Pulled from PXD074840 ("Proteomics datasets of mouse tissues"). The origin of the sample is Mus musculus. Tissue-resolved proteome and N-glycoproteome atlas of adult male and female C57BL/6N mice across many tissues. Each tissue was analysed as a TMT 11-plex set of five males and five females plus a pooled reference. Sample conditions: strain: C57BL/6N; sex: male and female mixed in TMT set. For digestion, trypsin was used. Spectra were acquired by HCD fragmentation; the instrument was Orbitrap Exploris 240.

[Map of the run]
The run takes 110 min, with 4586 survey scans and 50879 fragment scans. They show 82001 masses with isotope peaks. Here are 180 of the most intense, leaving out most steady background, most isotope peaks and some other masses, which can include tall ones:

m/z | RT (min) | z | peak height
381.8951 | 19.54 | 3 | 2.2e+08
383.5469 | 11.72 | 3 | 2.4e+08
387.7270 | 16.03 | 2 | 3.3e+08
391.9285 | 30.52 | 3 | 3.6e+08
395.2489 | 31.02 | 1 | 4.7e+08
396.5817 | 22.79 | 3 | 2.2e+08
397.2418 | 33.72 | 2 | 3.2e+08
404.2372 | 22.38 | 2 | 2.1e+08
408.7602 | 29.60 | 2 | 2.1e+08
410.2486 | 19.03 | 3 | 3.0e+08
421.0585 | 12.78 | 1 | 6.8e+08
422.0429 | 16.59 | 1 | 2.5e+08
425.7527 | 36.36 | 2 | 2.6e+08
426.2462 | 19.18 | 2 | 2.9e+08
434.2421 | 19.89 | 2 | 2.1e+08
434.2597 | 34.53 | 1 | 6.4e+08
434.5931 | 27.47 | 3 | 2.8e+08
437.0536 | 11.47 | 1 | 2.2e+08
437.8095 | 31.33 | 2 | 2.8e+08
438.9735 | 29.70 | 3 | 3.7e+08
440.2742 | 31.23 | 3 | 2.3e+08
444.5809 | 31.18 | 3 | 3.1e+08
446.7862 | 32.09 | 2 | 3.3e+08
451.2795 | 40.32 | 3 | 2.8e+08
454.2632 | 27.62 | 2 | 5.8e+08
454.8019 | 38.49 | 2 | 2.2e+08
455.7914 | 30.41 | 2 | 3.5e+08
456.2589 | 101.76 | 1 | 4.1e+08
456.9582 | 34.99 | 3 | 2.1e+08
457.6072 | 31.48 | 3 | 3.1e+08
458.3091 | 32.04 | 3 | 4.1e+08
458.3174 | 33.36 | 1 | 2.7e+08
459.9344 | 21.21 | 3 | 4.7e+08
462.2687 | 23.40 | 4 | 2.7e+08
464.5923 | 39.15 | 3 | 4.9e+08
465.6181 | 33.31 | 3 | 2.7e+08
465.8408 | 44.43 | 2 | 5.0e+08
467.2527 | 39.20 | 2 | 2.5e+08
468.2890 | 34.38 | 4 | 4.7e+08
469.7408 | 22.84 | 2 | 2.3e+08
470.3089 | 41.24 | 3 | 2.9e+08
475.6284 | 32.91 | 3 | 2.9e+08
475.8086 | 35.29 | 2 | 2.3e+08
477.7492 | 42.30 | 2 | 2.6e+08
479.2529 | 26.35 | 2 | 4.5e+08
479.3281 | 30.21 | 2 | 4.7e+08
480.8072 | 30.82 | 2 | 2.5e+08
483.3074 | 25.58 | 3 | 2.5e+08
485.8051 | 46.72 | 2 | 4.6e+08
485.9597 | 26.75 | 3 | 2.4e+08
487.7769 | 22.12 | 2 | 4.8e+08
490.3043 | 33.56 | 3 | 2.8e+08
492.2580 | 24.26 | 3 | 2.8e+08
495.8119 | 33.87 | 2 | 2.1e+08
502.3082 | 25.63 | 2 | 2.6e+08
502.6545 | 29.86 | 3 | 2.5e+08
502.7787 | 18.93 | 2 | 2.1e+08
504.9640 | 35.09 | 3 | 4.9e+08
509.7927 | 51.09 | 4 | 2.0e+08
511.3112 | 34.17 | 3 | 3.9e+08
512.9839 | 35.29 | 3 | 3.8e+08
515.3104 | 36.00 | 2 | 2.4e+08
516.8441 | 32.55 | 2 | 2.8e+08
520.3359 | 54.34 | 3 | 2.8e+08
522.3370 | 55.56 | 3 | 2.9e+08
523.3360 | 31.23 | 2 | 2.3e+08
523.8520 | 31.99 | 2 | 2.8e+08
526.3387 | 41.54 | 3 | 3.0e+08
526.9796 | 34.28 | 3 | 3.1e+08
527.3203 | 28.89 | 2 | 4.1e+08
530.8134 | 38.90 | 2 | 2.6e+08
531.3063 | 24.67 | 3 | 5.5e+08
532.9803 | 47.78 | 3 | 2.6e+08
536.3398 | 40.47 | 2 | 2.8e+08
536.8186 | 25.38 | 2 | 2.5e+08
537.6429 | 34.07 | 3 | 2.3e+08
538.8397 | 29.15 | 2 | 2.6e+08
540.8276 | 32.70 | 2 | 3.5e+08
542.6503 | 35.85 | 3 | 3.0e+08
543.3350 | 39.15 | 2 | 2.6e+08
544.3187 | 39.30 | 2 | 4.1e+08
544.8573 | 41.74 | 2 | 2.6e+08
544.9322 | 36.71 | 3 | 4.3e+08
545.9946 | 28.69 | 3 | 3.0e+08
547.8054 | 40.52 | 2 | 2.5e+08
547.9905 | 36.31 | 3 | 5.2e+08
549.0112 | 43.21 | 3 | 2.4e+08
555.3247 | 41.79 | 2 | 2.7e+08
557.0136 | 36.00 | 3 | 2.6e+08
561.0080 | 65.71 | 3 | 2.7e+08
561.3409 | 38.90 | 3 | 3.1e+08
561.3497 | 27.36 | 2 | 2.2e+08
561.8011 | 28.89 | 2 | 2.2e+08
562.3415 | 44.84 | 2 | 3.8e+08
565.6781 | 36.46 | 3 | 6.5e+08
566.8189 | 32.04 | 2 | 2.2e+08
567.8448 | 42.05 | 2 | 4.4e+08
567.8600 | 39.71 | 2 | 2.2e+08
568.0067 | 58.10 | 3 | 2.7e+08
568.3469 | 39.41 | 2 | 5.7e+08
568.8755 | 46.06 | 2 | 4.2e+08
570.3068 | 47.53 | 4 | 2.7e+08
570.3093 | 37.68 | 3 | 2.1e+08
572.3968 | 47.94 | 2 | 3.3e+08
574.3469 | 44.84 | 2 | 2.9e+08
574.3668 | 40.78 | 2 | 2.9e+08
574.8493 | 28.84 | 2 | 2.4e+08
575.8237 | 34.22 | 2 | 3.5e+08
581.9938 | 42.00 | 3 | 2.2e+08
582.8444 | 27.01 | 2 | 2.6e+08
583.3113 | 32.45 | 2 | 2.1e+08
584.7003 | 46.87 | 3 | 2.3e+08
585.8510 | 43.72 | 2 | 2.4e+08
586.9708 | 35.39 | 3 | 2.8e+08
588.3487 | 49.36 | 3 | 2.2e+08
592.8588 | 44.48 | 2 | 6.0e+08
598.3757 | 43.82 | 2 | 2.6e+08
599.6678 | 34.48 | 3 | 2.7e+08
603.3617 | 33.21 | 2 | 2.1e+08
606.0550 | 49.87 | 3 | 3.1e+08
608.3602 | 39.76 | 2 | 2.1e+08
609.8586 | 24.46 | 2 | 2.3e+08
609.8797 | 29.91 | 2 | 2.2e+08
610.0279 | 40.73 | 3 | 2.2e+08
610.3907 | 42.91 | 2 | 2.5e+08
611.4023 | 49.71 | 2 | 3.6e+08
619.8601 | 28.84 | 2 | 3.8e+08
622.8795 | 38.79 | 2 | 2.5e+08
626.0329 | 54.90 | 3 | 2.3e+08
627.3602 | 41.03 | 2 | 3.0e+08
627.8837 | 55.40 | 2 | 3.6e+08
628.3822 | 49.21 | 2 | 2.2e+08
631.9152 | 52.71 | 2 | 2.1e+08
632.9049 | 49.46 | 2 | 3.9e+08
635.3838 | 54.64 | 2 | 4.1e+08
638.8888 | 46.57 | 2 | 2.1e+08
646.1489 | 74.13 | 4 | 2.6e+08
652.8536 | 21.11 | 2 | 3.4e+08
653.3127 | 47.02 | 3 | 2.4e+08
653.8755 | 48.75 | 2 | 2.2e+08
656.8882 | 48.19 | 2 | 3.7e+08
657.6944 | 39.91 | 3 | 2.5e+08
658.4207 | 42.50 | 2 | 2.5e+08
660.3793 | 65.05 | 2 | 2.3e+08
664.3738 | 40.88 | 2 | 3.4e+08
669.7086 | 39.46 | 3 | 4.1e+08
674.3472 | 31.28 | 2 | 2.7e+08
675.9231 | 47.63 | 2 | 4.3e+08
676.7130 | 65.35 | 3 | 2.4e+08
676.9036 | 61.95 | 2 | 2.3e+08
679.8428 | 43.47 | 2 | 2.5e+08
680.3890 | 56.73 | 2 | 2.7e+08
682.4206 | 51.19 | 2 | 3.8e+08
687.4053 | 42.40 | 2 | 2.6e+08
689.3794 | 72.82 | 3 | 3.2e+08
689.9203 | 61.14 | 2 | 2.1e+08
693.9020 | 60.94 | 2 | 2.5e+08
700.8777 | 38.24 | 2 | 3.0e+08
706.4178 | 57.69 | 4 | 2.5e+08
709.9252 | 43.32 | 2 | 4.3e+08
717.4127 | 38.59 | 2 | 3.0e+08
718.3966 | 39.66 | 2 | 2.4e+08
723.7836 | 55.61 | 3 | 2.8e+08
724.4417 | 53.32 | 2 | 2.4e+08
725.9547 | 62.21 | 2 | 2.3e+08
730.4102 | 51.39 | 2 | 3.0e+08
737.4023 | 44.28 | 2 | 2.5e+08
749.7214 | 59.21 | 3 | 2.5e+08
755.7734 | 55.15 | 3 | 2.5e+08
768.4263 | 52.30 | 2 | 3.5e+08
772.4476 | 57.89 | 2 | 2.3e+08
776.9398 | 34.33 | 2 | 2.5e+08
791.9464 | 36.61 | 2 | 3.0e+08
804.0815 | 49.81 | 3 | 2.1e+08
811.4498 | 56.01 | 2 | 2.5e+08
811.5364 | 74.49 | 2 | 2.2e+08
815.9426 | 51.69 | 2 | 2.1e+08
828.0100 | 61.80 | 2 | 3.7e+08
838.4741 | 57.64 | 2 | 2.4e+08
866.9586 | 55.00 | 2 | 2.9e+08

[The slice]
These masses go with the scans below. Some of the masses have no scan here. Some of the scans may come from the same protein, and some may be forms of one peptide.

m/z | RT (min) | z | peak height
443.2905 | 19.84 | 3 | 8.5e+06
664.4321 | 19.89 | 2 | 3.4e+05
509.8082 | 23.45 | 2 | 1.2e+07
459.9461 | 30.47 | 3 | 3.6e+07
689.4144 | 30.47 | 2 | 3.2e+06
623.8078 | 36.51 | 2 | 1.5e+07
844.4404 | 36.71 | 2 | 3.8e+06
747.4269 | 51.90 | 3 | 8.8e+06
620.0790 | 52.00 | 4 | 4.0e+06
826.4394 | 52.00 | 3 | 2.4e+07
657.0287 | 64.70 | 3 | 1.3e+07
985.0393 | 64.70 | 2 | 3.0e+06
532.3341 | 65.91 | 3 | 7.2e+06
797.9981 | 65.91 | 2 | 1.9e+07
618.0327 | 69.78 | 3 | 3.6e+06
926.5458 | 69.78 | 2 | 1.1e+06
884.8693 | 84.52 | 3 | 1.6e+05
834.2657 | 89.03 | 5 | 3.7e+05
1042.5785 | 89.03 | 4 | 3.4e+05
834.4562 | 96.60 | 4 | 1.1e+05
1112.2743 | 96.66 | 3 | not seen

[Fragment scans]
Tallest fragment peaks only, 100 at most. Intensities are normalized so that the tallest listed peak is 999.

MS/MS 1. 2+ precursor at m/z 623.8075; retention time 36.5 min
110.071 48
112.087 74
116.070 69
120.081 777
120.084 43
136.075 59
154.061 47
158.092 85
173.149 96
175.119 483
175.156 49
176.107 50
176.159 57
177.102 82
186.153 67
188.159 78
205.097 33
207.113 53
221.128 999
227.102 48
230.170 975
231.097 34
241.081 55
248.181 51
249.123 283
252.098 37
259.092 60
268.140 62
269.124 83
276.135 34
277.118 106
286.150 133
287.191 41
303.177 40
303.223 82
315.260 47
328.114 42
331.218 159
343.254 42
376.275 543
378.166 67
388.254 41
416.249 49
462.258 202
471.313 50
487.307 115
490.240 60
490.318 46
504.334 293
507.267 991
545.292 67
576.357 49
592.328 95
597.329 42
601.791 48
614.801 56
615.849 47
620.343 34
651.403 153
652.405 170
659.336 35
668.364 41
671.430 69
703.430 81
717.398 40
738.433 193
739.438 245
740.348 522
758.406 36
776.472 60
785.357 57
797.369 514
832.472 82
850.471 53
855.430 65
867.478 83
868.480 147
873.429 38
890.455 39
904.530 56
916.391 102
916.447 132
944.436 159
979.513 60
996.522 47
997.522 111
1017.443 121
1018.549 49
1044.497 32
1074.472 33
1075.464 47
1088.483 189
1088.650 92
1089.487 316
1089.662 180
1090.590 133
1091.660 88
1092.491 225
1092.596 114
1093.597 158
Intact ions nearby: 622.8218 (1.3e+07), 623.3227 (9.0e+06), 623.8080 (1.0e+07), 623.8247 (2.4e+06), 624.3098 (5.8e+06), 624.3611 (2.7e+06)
Ions assigned: 112.087: immonium R-NH3; 120.081: immonium F; 136.075: immonium Y; 158.092: y1-NH3; 175.119: y1; 230.170: whole tag; 286.150: y2-NH3; 303.177: y2; 303.223: a1; 331.218: b1; 462.258: b2; 490.240: y4-NH3; 507.267: y4; 597.329: a3; 614.801: precursor-H2O^2; 740.348: b4; 785.357: y6; 797.369: b5; 916.391: y7; 916.447: a6; 944.436: b6
Best candidate: (tmt)-TMYDGFQR
Assignment confidence: 99%
Protein: Long-chain-fatty-acid--CoA ligase 1 (Acsl1, P41216)

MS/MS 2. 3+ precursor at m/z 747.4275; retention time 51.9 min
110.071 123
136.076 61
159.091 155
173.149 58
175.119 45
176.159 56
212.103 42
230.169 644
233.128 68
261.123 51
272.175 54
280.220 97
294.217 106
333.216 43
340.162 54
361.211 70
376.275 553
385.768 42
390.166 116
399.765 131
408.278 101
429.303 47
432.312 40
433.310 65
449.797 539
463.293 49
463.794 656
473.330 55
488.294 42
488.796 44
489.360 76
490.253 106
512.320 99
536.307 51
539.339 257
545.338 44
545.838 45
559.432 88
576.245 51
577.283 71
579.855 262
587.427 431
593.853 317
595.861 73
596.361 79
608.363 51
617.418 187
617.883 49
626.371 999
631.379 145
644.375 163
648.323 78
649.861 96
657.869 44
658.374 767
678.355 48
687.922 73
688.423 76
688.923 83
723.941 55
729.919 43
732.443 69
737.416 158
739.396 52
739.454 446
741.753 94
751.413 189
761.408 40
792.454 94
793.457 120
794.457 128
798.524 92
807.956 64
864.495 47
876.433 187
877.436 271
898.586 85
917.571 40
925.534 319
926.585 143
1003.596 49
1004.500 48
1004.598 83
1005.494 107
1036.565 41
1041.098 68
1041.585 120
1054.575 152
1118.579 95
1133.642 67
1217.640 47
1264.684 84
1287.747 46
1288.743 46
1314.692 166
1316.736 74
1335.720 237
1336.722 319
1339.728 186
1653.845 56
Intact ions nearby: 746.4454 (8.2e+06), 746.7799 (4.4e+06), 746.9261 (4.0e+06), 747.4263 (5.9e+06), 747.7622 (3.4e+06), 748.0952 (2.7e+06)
Ions assigned: 136.076: immonium Y; 159.091: immonium W; 212.103: int PN; 230.169: whole tag; 233.128: int PY-CO; 261.123: int PY; 294.217: b1^2; 340.162: int PNQ; 376.275: y1; 390.166: int PYE; 399.765: b3^2; 463.794: b4^2; 512.320: b5^2; 539.339: y2; 559.432: a1; 576.245: int PYEW; 587.427: b1; 593.853: b6^2; 608.363: y3-H2O; 626.371: y3; 649.861: b7-NH3^2; 658.374: b7^2; 739.454: y4; 741.753: precursor-NH3^3; 751.413: b8^2; 798.524: b3; 807.956: b9^2; 898.586: a4; 925.534: y5; 926.585: b4; 1036.565: y6-H2O; 1054.575: y6; 1217.640: y7; 1314.692: y8; 1653.845: y11
Best candidate: (tmt)-K(tmt)PNQPYEWISYK(tmt)
Assignment confidence: 99%
Protein: Long-chain-fatty-acid--CoA ligase 1 (Acsl1, P41216)
Likely also present: (tmt)-MESALDQLK(tmt), charge 2, m/z 746.93; its peaks: 489.360: y2; 490.253: b2; 577.283: b3; 617.418: y3; 648.323: b4; 732.443: y4; 761.408: b5; 876.433: b6; 1003.596: y7

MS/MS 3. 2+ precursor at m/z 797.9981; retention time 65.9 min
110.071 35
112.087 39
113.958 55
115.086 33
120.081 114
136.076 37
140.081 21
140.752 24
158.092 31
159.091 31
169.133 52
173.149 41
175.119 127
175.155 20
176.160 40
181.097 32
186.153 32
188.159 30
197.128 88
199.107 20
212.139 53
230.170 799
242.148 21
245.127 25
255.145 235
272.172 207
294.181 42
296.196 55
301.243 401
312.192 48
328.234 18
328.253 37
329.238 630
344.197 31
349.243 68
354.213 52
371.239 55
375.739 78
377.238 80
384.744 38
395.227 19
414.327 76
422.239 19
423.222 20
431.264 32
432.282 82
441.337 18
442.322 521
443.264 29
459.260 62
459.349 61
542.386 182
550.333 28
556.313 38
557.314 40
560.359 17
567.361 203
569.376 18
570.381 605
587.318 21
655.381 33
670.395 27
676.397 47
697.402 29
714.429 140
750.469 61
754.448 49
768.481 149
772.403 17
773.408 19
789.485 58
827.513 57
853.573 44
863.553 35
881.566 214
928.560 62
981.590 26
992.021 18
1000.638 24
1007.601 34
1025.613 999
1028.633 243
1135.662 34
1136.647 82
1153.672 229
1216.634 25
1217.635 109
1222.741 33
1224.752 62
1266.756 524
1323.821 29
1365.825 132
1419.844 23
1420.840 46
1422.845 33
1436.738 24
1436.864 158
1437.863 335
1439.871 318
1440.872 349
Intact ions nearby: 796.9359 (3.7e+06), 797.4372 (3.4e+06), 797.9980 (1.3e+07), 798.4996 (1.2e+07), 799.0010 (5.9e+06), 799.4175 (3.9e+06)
Ions assigned: 112.087: immonium R-NH3; 120.081: immonium F; 158.092: y1-NH3; 169.133: int PV-CO; 175.119: y1; 181.097: int PT-H2O; 197.128: int PV; 199.107: int PT; 230.170: whole tag; 242.148: int LQ; 245.127: int FP; 255.145: y2-NH3; 272.172: y2; 294.181: int PTI-H2O; 296.196: int PVV; 301.243: a1; 312.192: int PTI; 329.238: b1; 344.197: int FPV; 354.213: y3-NH3; 371.239: y3; 414.327: a2; 442.322: b2; 443.264: int FPVV; 459.260: int PTIF; 542.386: a3; 550.333: y5-NH3; 556.313: int PTIFP; 567.361: y5; 570.381: b3; 655.381: int PTIFPV; 697.402: y6-NH3; 714.429: y6; 750.469: b5-H2O; 768.481: b5; 789.485: precursor-NH3^2; 827.513: y7; 853.573: a6; 863.553: b6-H2O; 881.566: b6; 928.560: y8; 1000.638: a7; 1007.601: y9-H2O; 1025.613: y9; 1028.633: b7; 1135.662: y10-H2O; 1136.647: y10-NH3; 1153.672: y10; 1224.752: b9; 1266.756: y11; 1323.821: b10
Best candidate: (tmt)-VLQPTIFPVVPR
Assignment confidence: 99%
Protein: Long-chain-fatty-acid--CoA ligase 1 (Acsl1, P41216)

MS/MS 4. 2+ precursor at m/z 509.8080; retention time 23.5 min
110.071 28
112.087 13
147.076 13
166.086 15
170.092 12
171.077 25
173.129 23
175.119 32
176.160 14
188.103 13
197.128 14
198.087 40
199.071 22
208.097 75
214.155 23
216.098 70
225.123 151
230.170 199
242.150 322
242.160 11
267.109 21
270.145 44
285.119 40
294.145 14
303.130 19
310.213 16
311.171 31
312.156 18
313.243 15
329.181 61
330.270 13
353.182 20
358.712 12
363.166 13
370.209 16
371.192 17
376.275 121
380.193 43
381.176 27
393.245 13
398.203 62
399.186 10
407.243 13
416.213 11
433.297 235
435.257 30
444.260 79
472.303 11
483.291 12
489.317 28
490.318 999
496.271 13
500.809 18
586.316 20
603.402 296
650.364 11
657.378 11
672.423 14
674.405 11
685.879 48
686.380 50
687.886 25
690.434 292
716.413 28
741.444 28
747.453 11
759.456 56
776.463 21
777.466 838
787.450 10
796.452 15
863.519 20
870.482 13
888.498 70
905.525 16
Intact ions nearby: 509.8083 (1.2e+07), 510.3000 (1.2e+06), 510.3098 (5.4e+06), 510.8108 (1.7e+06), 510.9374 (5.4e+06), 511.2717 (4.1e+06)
Ions assigned: 188.103: int QS-CO; 198.087: int QS-H2O; 214.155: a2; 216.098: int QS; 225.123: b2-NH3; 230.170: whole tag; 242.150: b2; 285.119: int QSS-H2O; 303.130: int QSS; 311.171: b3-H2O; 312.156: b3-NH3; 329.181: b3; 376.275: y1; 398.203: b4-H2O; 399.186: b4-NH3; 416.213: b4; 433.297: y2; 444.260: y7-H2O^2; 490.318: y3; 586.316: b6; 603.402: y4; 672.423: y5-H2O; 690.434: y5; 759.456: y6-H2O; 777.466: y6; 888.498: y7-NH3; 905.525: y7
Best candidate: IQSSLGGK(tmt)
Assignment confidence: 99%
Protein: Long-chain-fatty-acid--CoA ligase 1 (Acsl1, P41216)

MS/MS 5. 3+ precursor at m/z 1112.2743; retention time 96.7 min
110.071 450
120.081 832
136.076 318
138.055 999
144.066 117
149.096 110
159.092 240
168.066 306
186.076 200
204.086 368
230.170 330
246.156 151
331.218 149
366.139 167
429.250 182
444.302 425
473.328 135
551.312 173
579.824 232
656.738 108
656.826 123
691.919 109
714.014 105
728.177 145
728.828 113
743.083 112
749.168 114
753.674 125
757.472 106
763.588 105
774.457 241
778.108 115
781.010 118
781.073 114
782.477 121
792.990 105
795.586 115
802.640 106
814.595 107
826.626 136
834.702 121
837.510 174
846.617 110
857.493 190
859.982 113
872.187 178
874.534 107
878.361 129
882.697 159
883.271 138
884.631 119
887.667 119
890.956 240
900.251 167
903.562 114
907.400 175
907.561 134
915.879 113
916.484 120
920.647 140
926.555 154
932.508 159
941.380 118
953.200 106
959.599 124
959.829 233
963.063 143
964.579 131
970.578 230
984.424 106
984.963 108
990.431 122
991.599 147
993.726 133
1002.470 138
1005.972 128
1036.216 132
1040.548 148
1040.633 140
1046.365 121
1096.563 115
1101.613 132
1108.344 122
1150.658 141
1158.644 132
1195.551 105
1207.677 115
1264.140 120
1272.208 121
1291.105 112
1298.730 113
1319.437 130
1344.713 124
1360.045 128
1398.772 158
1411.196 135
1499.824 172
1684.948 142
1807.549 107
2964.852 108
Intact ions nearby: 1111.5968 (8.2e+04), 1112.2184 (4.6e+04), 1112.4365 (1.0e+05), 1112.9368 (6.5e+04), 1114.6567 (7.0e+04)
Ions assigned: 120.081: immonium F; 136.076: immonium Y; 159.092: immonium W; 230.170: whole tag; 331.218: b1; 444.302: b2; 473.328: y2; 857.493: b6; 964.579: y6; 970.578: b7; 1101.613: b8; 1150.658: y7; 1158.644: b9; 1344.713: b11-H2O; 1398.772: y9; 1499.824: y10
Best candidate: (tmt)-TLPTNTLMGFGAFAALTTFWYATRPK(tmt)
Assignment confidence: 90%
Protein: Long-chain-fatty-acid--CoA ligase 1 (Acsl1, P41216)

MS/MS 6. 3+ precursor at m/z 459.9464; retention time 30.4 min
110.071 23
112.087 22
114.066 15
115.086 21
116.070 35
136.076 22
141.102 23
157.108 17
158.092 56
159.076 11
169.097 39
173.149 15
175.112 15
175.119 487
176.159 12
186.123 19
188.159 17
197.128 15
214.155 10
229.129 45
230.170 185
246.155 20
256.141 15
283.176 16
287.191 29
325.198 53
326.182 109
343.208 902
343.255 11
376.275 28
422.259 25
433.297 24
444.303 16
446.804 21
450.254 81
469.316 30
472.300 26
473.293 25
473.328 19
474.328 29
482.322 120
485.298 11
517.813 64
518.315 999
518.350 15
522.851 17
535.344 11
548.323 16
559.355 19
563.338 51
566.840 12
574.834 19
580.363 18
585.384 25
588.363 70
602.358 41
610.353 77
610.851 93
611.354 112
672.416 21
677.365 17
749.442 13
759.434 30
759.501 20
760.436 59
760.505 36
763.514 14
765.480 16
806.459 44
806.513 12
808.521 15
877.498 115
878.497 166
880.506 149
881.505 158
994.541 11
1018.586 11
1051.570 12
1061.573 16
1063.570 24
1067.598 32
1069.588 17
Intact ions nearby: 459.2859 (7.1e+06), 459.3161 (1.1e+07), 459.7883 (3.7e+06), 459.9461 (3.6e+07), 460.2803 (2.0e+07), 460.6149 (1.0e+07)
Ions assigned: 112.087: immonium R-NH3; 136.076: immonium Y; 141.102: int PA-CO; 157.108: y1-H2O; 158.092: y1-NH3; 169.097: int PA; 175.119: y1; 229.129: y2-NH3; 230.170: whole tag; 246.155: y2; 287.191: b1; 325.198: y3-H2O; 326.182: y3-NH3; 343.208: y3; 422.259: a2; 450.254: b2; 473.293: int K(tmt)D; 518.315: b5^2; 535.344: a3; 563.338: b3; 566.840: b6^2; 602.358: b7^2; 749.442: int YLK(tmt)D; 1018.586: b5-NH3
Best candidate: (tmt)-GYLK(tmt)DPAR
Assignment confidence: 99%
Protein: Long-chain-fatty-acid--CoA ligase 1 (Acsl1, P41216)

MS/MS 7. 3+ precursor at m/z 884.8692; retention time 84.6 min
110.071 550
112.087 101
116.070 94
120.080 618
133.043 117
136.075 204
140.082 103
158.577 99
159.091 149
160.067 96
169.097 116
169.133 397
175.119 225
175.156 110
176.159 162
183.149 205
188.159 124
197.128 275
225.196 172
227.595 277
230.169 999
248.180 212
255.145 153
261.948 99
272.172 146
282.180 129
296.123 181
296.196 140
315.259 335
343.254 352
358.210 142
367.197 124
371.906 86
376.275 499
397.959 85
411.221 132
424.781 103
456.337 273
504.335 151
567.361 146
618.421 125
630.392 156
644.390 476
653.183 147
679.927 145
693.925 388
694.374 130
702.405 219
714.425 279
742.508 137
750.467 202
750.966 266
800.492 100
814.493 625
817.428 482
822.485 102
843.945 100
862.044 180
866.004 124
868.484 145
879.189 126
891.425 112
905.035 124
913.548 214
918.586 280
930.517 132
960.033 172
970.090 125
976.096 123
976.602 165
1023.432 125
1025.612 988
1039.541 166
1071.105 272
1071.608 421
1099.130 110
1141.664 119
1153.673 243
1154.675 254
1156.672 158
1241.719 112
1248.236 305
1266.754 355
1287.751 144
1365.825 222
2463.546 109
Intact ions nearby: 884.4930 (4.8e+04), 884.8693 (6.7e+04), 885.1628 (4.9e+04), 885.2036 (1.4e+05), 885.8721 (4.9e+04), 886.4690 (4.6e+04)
Compared with scan 3, the neutral mass is about 1057.60 Da heavier. Shared peaks include that scan's y1, y2, y5, y6, y9, y10 and y11.
Ions assigned: 112.087: immonium R-NH3; 120.080: immonium F; 169.133: int PV-CO; 175.119: y1; 197.128: int PV; 230.169: whole tag; 255.145: y2-NH3; 272.172: y2; 296.196: int PVV; 315.259: a1; 343.254: b1; 358.210: int IFP; 456.337: b2; 567.361: y5; 644.390: b7^2; 693.925: b8^2; 702.405: b4; 714.425: y6; 750.467: b9^2; 750.966: b9^2+i; 814.493: b10^2; 817.428: b5; 862.044: y13^2; 879.189: precursor-NH3^3; 905.035: b12-NH3^2; 913.548: b12^2; 918.586: y14^2; 930.517: b6; 970.090: b13^2; 976.096: y15^2; 976.602: y15^2+i; 1025.612: y9; 1099.130: y17^2; 1153.673: y10; 1154.675: y10+i; 1266.754: y11; 1365.825: y12
Best candidate: (tmt)-LLMDDLK(tmt)VLQPTIFPVVPR
Assignment confidence: 99%
Protein: Long-chain-fatty-acid--CoA ligase 1 (Acsl1, P41216)

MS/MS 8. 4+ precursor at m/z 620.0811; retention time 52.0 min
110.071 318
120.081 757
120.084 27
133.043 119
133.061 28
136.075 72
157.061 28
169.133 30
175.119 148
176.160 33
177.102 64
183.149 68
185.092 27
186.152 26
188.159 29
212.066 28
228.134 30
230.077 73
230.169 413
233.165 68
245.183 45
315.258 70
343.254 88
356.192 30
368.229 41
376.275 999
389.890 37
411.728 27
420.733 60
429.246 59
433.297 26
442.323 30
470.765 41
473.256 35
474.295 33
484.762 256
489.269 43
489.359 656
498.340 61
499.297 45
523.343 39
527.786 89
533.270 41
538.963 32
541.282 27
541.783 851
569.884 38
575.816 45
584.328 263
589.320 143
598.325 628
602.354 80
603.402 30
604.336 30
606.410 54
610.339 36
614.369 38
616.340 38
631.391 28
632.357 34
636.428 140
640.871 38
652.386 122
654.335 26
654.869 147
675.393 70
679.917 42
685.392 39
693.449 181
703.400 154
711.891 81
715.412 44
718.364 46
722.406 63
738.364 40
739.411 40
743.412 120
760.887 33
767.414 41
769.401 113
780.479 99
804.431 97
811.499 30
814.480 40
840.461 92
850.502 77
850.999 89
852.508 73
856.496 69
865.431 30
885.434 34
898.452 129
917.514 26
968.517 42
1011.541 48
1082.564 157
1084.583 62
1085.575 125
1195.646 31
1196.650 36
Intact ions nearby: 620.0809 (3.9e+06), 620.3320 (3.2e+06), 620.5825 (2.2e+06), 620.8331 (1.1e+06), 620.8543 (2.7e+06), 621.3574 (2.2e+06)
Ions assigned: 110.071: immonium H; 120.081: immonium F; 133.043: immonium C(cam); 228.134: int NI; 230.077: int ND; 230.169: whole tag; 245.183: y2^2; 356.192: int QNI; 376.275: y1; 411.728: b6-H2O^2; 420.733: b6^2; 470.765: y6^2; 484.762: b7^2; 489.269: b3; 489.359: y2; 533.270: b8-NH3^2; 541.783: b8^2; 589.320: b9-H2O^2; 598.325: b9^2; 602.354: b4; 636.428: y3; 654.869: b10^2; 685.392: b5-H2O; 693.449: y4; 703.400: b5; 711.891: b11^2; 760.887: b12-NH3^2; 769.401: b12^2; 780.479: y5; 840.461: b6; 968.517: b7; 1082.564: b8; 1195.646: b9; 1196.650: b9+i
Best candidate: (tmt)-GAMITHQNIINDC(cam)SGFIK(tmt)
Assignment confidence: 99%
Protein: Long-chain-fatty-acid--CoA ligase 1 (Acsl1, P41216)

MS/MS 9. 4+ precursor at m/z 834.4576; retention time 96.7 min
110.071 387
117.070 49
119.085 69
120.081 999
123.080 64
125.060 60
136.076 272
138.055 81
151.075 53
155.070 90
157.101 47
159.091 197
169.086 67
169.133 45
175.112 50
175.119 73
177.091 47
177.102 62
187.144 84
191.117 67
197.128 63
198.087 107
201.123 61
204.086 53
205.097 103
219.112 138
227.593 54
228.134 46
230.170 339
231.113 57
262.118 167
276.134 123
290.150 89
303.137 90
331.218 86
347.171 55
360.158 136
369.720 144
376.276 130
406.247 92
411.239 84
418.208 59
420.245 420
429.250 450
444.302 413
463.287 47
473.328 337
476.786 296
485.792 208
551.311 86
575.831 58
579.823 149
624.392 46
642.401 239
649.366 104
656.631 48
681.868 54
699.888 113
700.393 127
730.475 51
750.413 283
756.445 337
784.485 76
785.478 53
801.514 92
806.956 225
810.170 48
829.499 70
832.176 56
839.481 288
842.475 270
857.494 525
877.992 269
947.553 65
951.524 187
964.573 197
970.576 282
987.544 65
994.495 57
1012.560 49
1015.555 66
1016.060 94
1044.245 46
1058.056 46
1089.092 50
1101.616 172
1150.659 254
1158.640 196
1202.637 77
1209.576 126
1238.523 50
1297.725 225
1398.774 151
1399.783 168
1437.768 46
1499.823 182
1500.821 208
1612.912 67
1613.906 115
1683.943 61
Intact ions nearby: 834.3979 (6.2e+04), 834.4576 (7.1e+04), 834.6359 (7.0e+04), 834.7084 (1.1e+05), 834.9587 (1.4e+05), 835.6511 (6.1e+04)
Same neutral mass as scan 5, at another charge and at about the same time. Shared peaks include that scan's b7, b8, b9, y2, y6, y7, y9 and y10.
Ions assigned: 120.081: immonium F; 136.076: immonium Y; 159.091: immonium W; 177.102: int GF-CO; 191.117: int AF-CO; 205.097: int GF; 219.112: int AF; 230.170: whole tag; 262.118: int GFG; 276.134: int FGA; 290.150: int AFA; 331.218: b1; 347.171: int GAFA; 376.276: y1; 444.302: b2; 473.328: y2; 575.831: y7^2; 624.392: b4-H2O; 642.401: b4; 649.366: y8^2; 699.888: y9^2; 700.393: y9^2+i; 730.475: y4; 750.413: y10^2; 756.445: b5; 784.485: y5-NH3; 801.514: y5; 806.956: y11^2; 829.499: a6; 839.481: b6-H2O; 842.475: y12^2; 857.494: b6; 877.992: y13^2; 947.553: y6-NH3; 951.524: y14^2; 964.573: y6; 970.576: b7; 1015.555: y16^2; 1016.060: y16^2+i; 1089.092: y17^2; 1101.616: b8; 1150.659: y7; 1158.640: b9; 1297.725: y8; 1398.774: y9; 1399.783: y9+i; 1499.823: y10; 1500.821: y10+i; 1612.912: y11; 1613.906: y11+i; 1683.943: y12
Best candidate: (tmt)-TLPTNTLMGFGAFAALTTFWYATRPK(tmt)
Assignment confidence: 99%
Protein: Long-chain-fatty-acid--CoA ligase 1 (Acsl1, P41216)

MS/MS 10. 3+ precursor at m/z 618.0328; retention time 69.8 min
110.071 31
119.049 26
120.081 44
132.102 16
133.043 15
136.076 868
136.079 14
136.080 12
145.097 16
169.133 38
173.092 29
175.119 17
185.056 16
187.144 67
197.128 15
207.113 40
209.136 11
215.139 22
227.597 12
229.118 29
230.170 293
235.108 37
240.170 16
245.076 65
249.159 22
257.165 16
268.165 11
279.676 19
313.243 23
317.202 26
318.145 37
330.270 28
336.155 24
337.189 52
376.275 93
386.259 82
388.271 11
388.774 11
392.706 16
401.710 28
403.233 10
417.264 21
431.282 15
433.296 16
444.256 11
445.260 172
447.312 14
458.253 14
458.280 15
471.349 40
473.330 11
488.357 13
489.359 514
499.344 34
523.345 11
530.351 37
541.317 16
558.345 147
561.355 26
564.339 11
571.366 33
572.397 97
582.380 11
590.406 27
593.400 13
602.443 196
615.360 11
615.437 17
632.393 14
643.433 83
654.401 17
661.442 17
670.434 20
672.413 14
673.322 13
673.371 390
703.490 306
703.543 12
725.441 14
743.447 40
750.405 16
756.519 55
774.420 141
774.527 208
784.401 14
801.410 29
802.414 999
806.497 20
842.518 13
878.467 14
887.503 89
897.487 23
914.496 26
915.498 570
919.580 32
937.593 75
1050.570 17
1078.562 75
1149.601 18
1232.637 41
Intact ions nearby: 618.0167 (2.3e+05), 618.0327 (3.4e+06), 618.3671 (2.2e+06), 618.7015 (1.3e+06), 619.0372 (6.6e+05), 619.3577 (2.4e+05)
Ions assigned: 132.102: y1; 136.076: immonium Y; 145.097: int AT-CO; 173.092: int AT; 187.144: int TI-CO; 197.128: int TI-H2O; 207.113: int YA-CO; 215.139: int TI; 229.118: int ID; 230.170: whole tag; 235.108: int YA; 245.076: int DE; 317.202: b1; 318.145: int YAT-H2O; 336.155: int YAT; 417.264: a2; 445.260: b2; 471.349: y2-H2O; 489.359: y2; 530.351: a3; 541.317: b3-NH3; 558.345: b3; 572.397: int TIK(tmt); 602.443: y3; 643.433: int ATIK(tmt); 673.371: b4; 703.490: y4; 756.519: y5-H2O; 774.420: a5; 774.527: y5; 784.401: b5-H2O; 802.414: b5; 887.503: a6; 897.487: b6-H2O; 915.498: b6; 919.580: y6-H2O; 937.593: y6; 1050.570: a7; 1078.562: b7; 1149.601: b8; 1232.637: b9-H2O
Best candidate: (tmt)-SQIDELYATIK(tmt)I
Assignment confidence: 99%
Protein: Long-chain-fatty-acid--CoA ligase 1 (Acsl1, P41216)
Likely also present: (tmt)-DLLTAVESYANAK(tmt), charge 3, m/z 618.35; its peaks: 376.275: y1; 447.312: y2; 458.280: b2; 561.355: y3; 571.366: b3; 632.393: y4; 672.413: b4; 743.447: b5; 842.518: b6

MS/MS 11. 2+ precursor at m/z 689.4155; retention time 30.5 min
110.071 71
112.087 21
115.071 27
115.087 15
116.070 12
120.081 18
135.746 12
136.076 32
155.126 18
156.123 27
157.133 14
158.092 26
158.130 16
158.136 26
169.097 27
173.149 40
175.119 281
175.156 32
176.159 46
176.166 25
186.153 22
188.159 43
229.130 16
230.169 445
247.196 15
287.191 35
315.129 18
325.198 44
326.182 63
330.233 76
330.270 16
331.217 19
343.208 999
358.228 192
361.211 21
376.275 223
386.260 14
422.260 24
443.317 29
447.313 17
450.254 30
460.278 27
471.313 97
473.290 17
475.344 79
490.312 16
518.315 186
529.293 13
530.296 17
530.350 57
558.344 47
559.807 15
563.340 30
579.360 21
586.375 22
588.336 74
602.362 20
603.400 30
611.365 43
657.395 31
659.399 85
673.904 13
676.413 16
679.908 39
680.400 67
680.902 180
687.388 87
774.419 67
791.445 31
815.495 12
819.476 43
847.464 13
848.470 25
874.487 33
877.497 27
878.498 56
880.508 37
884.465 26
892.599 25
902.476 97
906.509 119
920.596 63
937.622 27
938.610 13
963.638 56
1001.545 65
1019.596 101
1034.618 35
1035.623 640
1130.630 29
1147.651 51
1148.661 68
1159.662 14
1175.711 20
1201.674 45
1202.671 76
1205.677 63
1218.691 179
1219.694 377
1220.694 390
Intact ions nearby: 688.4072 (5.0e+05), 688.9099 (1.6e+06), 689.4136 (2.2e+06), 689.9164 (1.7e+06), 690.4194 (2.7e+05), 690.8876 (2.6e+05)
Same neutral mass as scan 6, at another charge and at about the same time. Shared peaks include scan 6's b1, b2, b3, b5^2, b7^2, y1 and y3.
Ions assigned: 112.087: immonium R-NH3; 136.076: immonium Y; 158.092: y1-NH3; 175.119: y1; 229.130: y2-NH3; 230.169: whole tag; 287.191: b1; 325.198: y3-H2O; 326.182: y3-NH3; 343.208: y3; 422.260: a2; 450.254: b2; 518.315: b5^2; 563.340: b3; 586.375: int LK(tmt)D; 602.362: b7^2; 680.902: precursor-NH3^2; 815.495: y5; 892.599: a4; 920.596: b4; 1035.623: b5
Best candidate: (tmt)-GYLK(tmt)DPAR
Assignment confidence: 98%
Protein: Long-chain-fatty-acid--CoA ligase 1 (Acsl1, P41216)

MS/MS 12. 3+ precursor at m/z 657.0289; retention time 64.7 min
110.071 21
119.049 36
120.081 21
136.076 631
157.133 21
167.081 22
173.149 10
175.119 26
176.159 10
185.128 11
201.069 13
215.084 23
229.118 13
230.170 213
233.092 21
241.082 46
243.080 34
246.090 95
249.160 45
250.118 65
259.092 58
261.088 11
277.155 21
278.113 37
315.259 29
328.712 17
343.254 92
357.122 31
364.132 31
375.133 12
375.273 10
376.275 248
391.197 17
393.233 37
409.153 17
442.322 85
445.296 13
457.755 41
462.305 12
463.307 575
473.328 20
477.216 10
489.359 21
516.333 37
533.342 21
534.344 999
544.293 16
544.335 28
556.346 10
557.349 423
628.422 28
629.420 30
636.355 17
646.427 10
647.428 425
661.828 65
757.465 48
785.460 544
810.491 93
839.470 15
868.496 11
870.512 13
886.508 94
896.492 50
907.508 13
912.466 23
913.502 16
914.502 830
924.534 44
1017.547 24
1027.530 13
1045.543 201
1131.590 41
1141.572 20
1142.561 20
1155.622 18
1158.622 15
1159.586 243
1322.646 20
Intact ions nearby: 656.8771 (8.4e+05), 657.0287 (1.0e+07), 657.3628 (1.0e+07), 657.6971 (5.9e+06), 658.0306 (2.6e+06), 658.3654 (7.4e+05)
Ions assigned: 136.076: immonium Y; 157.133: int LA-CO; 185.128: int LA; 229.118: int VE; 230.170: whole tag; 241.082: int EE-H2O; 243.080: int EM-H2O; 246.090: int MN; 249.160: int YL-CO; 250.118: int NY-CO; 259.092: int EE; 261.088: int EM; 277.155: int YL; 278.113: int NY; 315.259: a1; 343.254: b1; 357.122: int EMN-H2O; 375.133: int EMN; 376.275: y1; 391.197: int NYL; 409.153: int MNY; 442.322: b2; 445.296: y2-H2O; 463.307: y2; 516.333: y3-H2O; 534.344: y3; 557.349: b3; 629.420: y4-H2O; 647.428: y4; 757.465: a5; 785.460: b5; 810.491: y5; 886.508: a6; 896.492: b6-H2O; 907.508: y6-NH3; 914.502: b6; 924.534: y6; 1017.547: a7; 1027.530: b7-H2O; 1045.543: b7; 1131.590: a8; 1141.572: b8-H2O; 1142.561: b8-NH3; 1159.586: b8; 1322.646: b9
Best candidate: (tmt)-LVDVEEMNYLASK(tmt)
Assignment confidence: 99%
Protein: Long-chain-fatty-acid--CoA ligase 1 (Acsl1, P41216)

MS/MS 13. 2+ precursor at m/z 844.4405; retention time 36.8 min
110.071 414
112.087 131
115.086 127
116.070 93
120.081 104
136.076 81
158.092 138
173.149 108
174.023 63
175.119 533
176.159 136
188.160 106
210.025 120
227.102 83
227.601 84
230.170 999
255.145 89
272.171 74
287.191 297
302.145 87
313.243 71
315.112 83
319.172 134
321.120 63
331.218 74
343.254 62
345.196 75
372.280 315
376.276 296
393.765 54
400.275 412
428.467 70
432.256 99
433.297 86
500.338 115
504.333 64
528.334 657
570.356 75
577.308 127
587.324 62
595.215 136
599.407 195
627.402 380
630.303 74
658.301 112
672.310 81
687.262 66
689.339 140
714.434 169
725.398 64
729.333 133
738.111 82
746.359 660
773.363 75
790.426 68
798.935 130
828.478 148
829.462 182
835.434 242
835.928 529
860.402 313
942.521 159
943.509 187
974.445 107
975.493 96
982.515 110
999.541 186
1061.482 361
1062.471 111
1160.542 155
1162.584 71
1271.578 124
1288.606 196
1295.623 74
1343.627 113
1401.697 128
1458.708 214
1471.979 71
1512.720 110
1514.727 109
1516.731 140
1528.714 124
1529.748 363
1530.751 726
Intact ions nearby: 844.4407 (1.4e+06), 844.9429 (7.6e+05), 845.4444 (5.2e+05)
Ions assigned: 112.087: immonium R-NH3; 158.092: y1-NH3; 175.119: y1; 230.170: whole tag; 287.191: b1; 302.145: y3-NH3; 315.112: int GPC(cam); 319.172: y3; 372.280: a2; 400.275: b2; 432.256: y4; 500.338: a3; 528.334: b3; 599.407: a4; 627.402: b4; 672.310: y6-NH3; 689.339: y6; 714.434: b5; 729.333: y7-NH3; 746.359: y7; 828.478: b6; 835.434: precursor-H2O^2; 835.928: precursor-NH3^2; 860.402: y8; 942.521: b7; 974.445: y9; 982.515: b8-NH3; 999.541: b8; 1061.482: y10; 1160.542: y11; 1271.578: y12-NH3; 1288.606: y12; 1401.697: y13
Best candidate: (tmt)-GIQVSNNGPC(cam)LGSR
Assignment confidence: 99%
Protein: Long-chain-fatty-acid--CoA ligase 1 (Acsl1, P41216)

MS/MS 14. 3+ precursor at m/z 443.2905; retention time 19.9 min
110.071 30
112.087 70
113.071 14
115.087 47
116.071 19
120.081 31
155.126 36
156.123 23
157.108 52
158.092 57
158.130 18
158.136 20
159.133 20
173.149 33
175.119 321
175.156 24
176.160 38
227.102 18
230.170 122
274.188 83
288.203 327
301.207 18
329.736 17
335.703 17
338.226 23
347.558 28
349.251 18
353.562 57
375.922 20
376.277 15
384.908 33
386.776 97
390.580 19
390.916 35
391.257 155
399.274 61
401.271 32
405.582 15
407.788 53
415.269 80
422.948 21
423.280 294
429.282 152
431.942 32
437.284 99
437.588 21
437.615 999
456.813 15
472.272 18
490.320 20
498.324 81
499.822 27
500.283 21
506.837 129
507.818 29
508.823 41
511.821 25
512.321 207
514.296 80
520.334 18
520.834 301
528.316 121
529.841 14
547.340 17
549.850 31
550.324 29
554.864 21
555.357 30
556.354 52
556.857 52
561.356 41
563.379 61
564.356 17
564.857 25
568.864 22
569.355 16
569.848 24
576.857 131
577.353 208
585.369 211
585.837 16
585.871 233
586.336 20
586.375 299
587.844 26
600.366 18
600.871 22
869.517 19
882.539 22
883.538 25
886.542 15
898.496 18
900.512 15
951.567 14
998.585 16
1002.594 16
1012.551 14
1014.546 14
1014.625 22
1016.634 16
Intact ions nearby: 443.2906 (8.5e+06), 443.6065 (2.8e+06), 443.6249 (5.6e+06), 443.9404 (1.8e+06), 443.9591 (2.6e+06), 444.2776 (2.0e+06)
Ions assigned: 112.087: immonium R-NH3; 157.108: y1-H2O; 158.092: y1-NH3; 175.119: y1; 230.170: whole tag; 288.203: y2; 301.207: b1; 329.736: b2^2; 335.703: y5^2; 399.274: b3-NH3^2; 407.788: b3^2; 437.284: precursor-H2O^3; 437.615: precursor-NH3^3; 512.321: b5-NH3^2; 514.296: y4; 520.834: b5^2; 568.864: b6-NH3^2
Best candidate: (tmt)-AK(tmt)RPELR
Assignment confidence: 90%
Protein: Long-chain-fatty-acid--CoA ligase 1 (Acsl1, P41216) (or a close relative)

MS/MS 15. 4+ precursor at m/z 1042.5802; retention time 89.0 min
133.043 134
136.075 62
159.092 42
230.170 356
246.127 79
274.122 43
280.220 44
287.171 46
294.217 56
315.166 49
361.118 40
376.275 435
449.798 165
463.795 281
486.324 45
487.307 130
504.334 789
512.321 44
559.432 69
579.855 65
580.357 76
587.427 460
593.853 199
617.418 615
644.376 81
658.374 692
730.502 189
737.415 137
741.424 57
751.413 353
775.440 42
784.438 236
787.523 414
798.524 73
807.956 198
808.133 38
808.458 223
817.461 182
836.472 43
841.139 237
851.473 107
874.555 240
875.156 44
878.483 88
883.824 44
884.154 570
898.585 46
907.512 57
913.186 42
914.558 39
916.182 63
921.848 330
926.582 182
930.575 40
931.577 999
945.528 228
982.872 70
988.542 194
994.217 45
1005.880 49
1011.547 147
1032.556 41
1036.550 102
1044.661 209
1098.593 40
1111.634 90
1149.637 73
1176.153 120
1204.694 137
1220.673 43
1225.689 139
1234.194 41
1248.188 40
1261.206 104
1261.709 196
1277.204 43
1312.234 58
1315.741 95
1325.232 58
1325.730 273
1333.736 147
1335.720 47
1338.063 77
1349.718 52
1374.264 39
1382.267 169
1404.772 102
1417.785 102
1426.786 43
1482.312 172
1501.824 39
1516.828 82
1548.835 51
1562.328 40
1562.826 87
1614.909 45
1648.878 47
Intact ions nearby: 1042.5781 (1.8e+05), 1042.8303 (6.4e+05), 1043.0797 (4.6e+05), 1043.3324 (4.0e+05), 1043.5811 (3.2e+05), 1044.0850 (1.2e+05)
Relative to scan 2, the neutral mass is about 1927.03 Da heavier. The peaks in common include that scan's b4, b4^2, b5^2, b6^2, b7^2, b8^2, b9^2 and y1.
Ions assigned: 133.043: immonium C(cam); 136.075: immonium Y; 159.092: immonium W; 230.170: whole tag; 246.127: int C(cam)I-CO; 274.122: int C(cam)I; 294.217: b1^2; 315.166: int IGSG; 361.118: int AEC(cam); 376.275: y1; 463.795: b4^2; 486.324: y2-H2O; 487.307: y2-NH3; 504.334: y2; 512.321: b5^2; 559.432: a1; 587.427: b1; 593.853: b6^2; 617.418: y3; 658.374: b7^2; 730.502: y4; 741.424: b12^3; 751.413: b8^2; 784.438: b13^3; 787.523: y5; 798.524: b3; 807.956: b9^2; 808.458: b9^2+i; 817.461: b14^3; 841.139: b15^3; 851.473: b10^2; 874.555: y6; 884.154: b16^3; 898.585: a4; 914.558: y7-NH3; 921.848: b17^3; 926.582: b4; 931.577: y7; 945.528: b18^3; 988.542: b19^3; 1044.661: y8; 1098.593: b22^3; 1111.634: b12^2; 1176.153: b13^2; 1204.694: y9; 1225.689: b14^2; 1261.206: b15^2; 1261.709: b15^2+i; 1277.204: y19^2; 1315.741: b7; 1325.232: y20-NH3^2; 1325.730: b16^2; 1333.736: y10; 1382.267: b17^2; 1404.772: y11; 1417.785: b18^2; 1426.786: y21^2; 1482.312: b19^2; 1501.824: b8; 1562.328: b20^2; 1562.826: b20^2+i; 1614.909: b9
Best candidate: (tmt)-K(tmt)PNQPYEWISYK(tmt)EVAELAEC(cam)IGSGLIQK(tmt)
Assignment confidence: 99%
Protein: Long-chain-fatty-acid--CoA ligase 1 (Acsl1, P41216)

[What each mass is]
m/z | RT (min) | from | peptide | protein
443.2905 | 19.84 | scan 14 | (tmt)-AK(tmt)RPELR | Acsl1 (or a close relative)
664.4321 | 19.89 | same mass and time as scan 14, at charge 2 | (tmt)-AK(tmt)RPELR | Acsl1 (or a close relative)
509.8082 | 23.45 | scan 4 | IQSSLGGK(tmt) | Acsl1
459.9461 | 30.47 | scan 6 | (tmt)-GYLK(tmt)DPAR | Acsl1
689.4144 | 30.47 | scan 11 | (tmt)-GYLK(tmt)DPAR | Acsl1
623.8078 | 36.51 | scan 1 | (tmt)-TMYDGFQR | Acsl1
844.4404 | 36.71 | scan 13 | (tmt)-GIQVSNNGPC(cam)LGSR | Acsl1
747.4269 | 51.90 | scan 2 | (tmt)-K(tmt)PNQPYEWISYK(tmt) | Acsl1
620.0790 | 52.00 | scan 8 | (tmt)-GAMITHQNIINDC(cam)SGFIK(tmt) | Acsl1
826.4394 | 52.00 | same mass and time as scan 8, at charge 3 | (tmt)-GAMITHQNIINDC(cam)SGFIK(tmt) | Acsl1
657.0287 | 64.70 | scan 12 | (tmt)-LVDVEEMNYLASK(tmt) | Acsl1
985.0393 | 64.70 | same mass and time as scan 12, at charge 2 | (tmt)-LVDVEEMNYLASK(tmt) | Acsl1
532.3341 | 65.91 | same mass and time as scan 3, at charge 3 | (tmt)-VLQPTIFPVVPR | Acsl1
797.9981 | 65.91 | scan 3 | (tmt)-VLQPTIFPVVPR | Acsl1
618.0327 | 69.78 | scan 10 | (tmt)-SQIDELYATIK(tmt)I | Acsl1
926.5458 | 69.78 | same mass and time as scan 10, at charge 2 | (tmt)-SQIDELYATIK(tmt)I | Acsl1
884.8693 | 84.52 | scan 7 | (tmt)-LLMDDLK(tmt)VLQPTIFPVVPR | Acsl1
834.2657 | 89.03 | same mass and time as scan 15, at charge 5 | (tmt)-K(tmt)PNQPYEWISYK(tmt)EVAELAEC(cam)IGSGLIQK(tmt) | Acsl1
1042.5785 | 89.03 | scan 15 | (tmt)-K(tmt)PNQPYEWISYK(tmt)EVAELAEC(cam)IGSGLIQK(tmt) | Acsl1
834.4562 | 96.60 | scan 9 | (tmt)-TLPTNTLMGFGAFAALTTFWYATRPK(tmt) | Acsl1
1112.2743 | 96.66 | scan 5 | (tmt)-TLPTNTLMGFGAFAALTTFWYATRPK(tmt) | Acsl1

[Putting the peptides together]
- Scans 1, 2, 3, 4, 5, 6, 7, 8, 9, 10, 11, 12, 13, 14 and 15: 13 peptides of Long-chain-fatty-acid--CoA ligase 1 (Acsl1, P41216). These scans cover residues 24-49, 92-141, 286-303, 351-369, 421-428, 492-504, 519-526, 677-683 and 688-699 of its 699 residues. 1 of the peptides could also come from a close relative.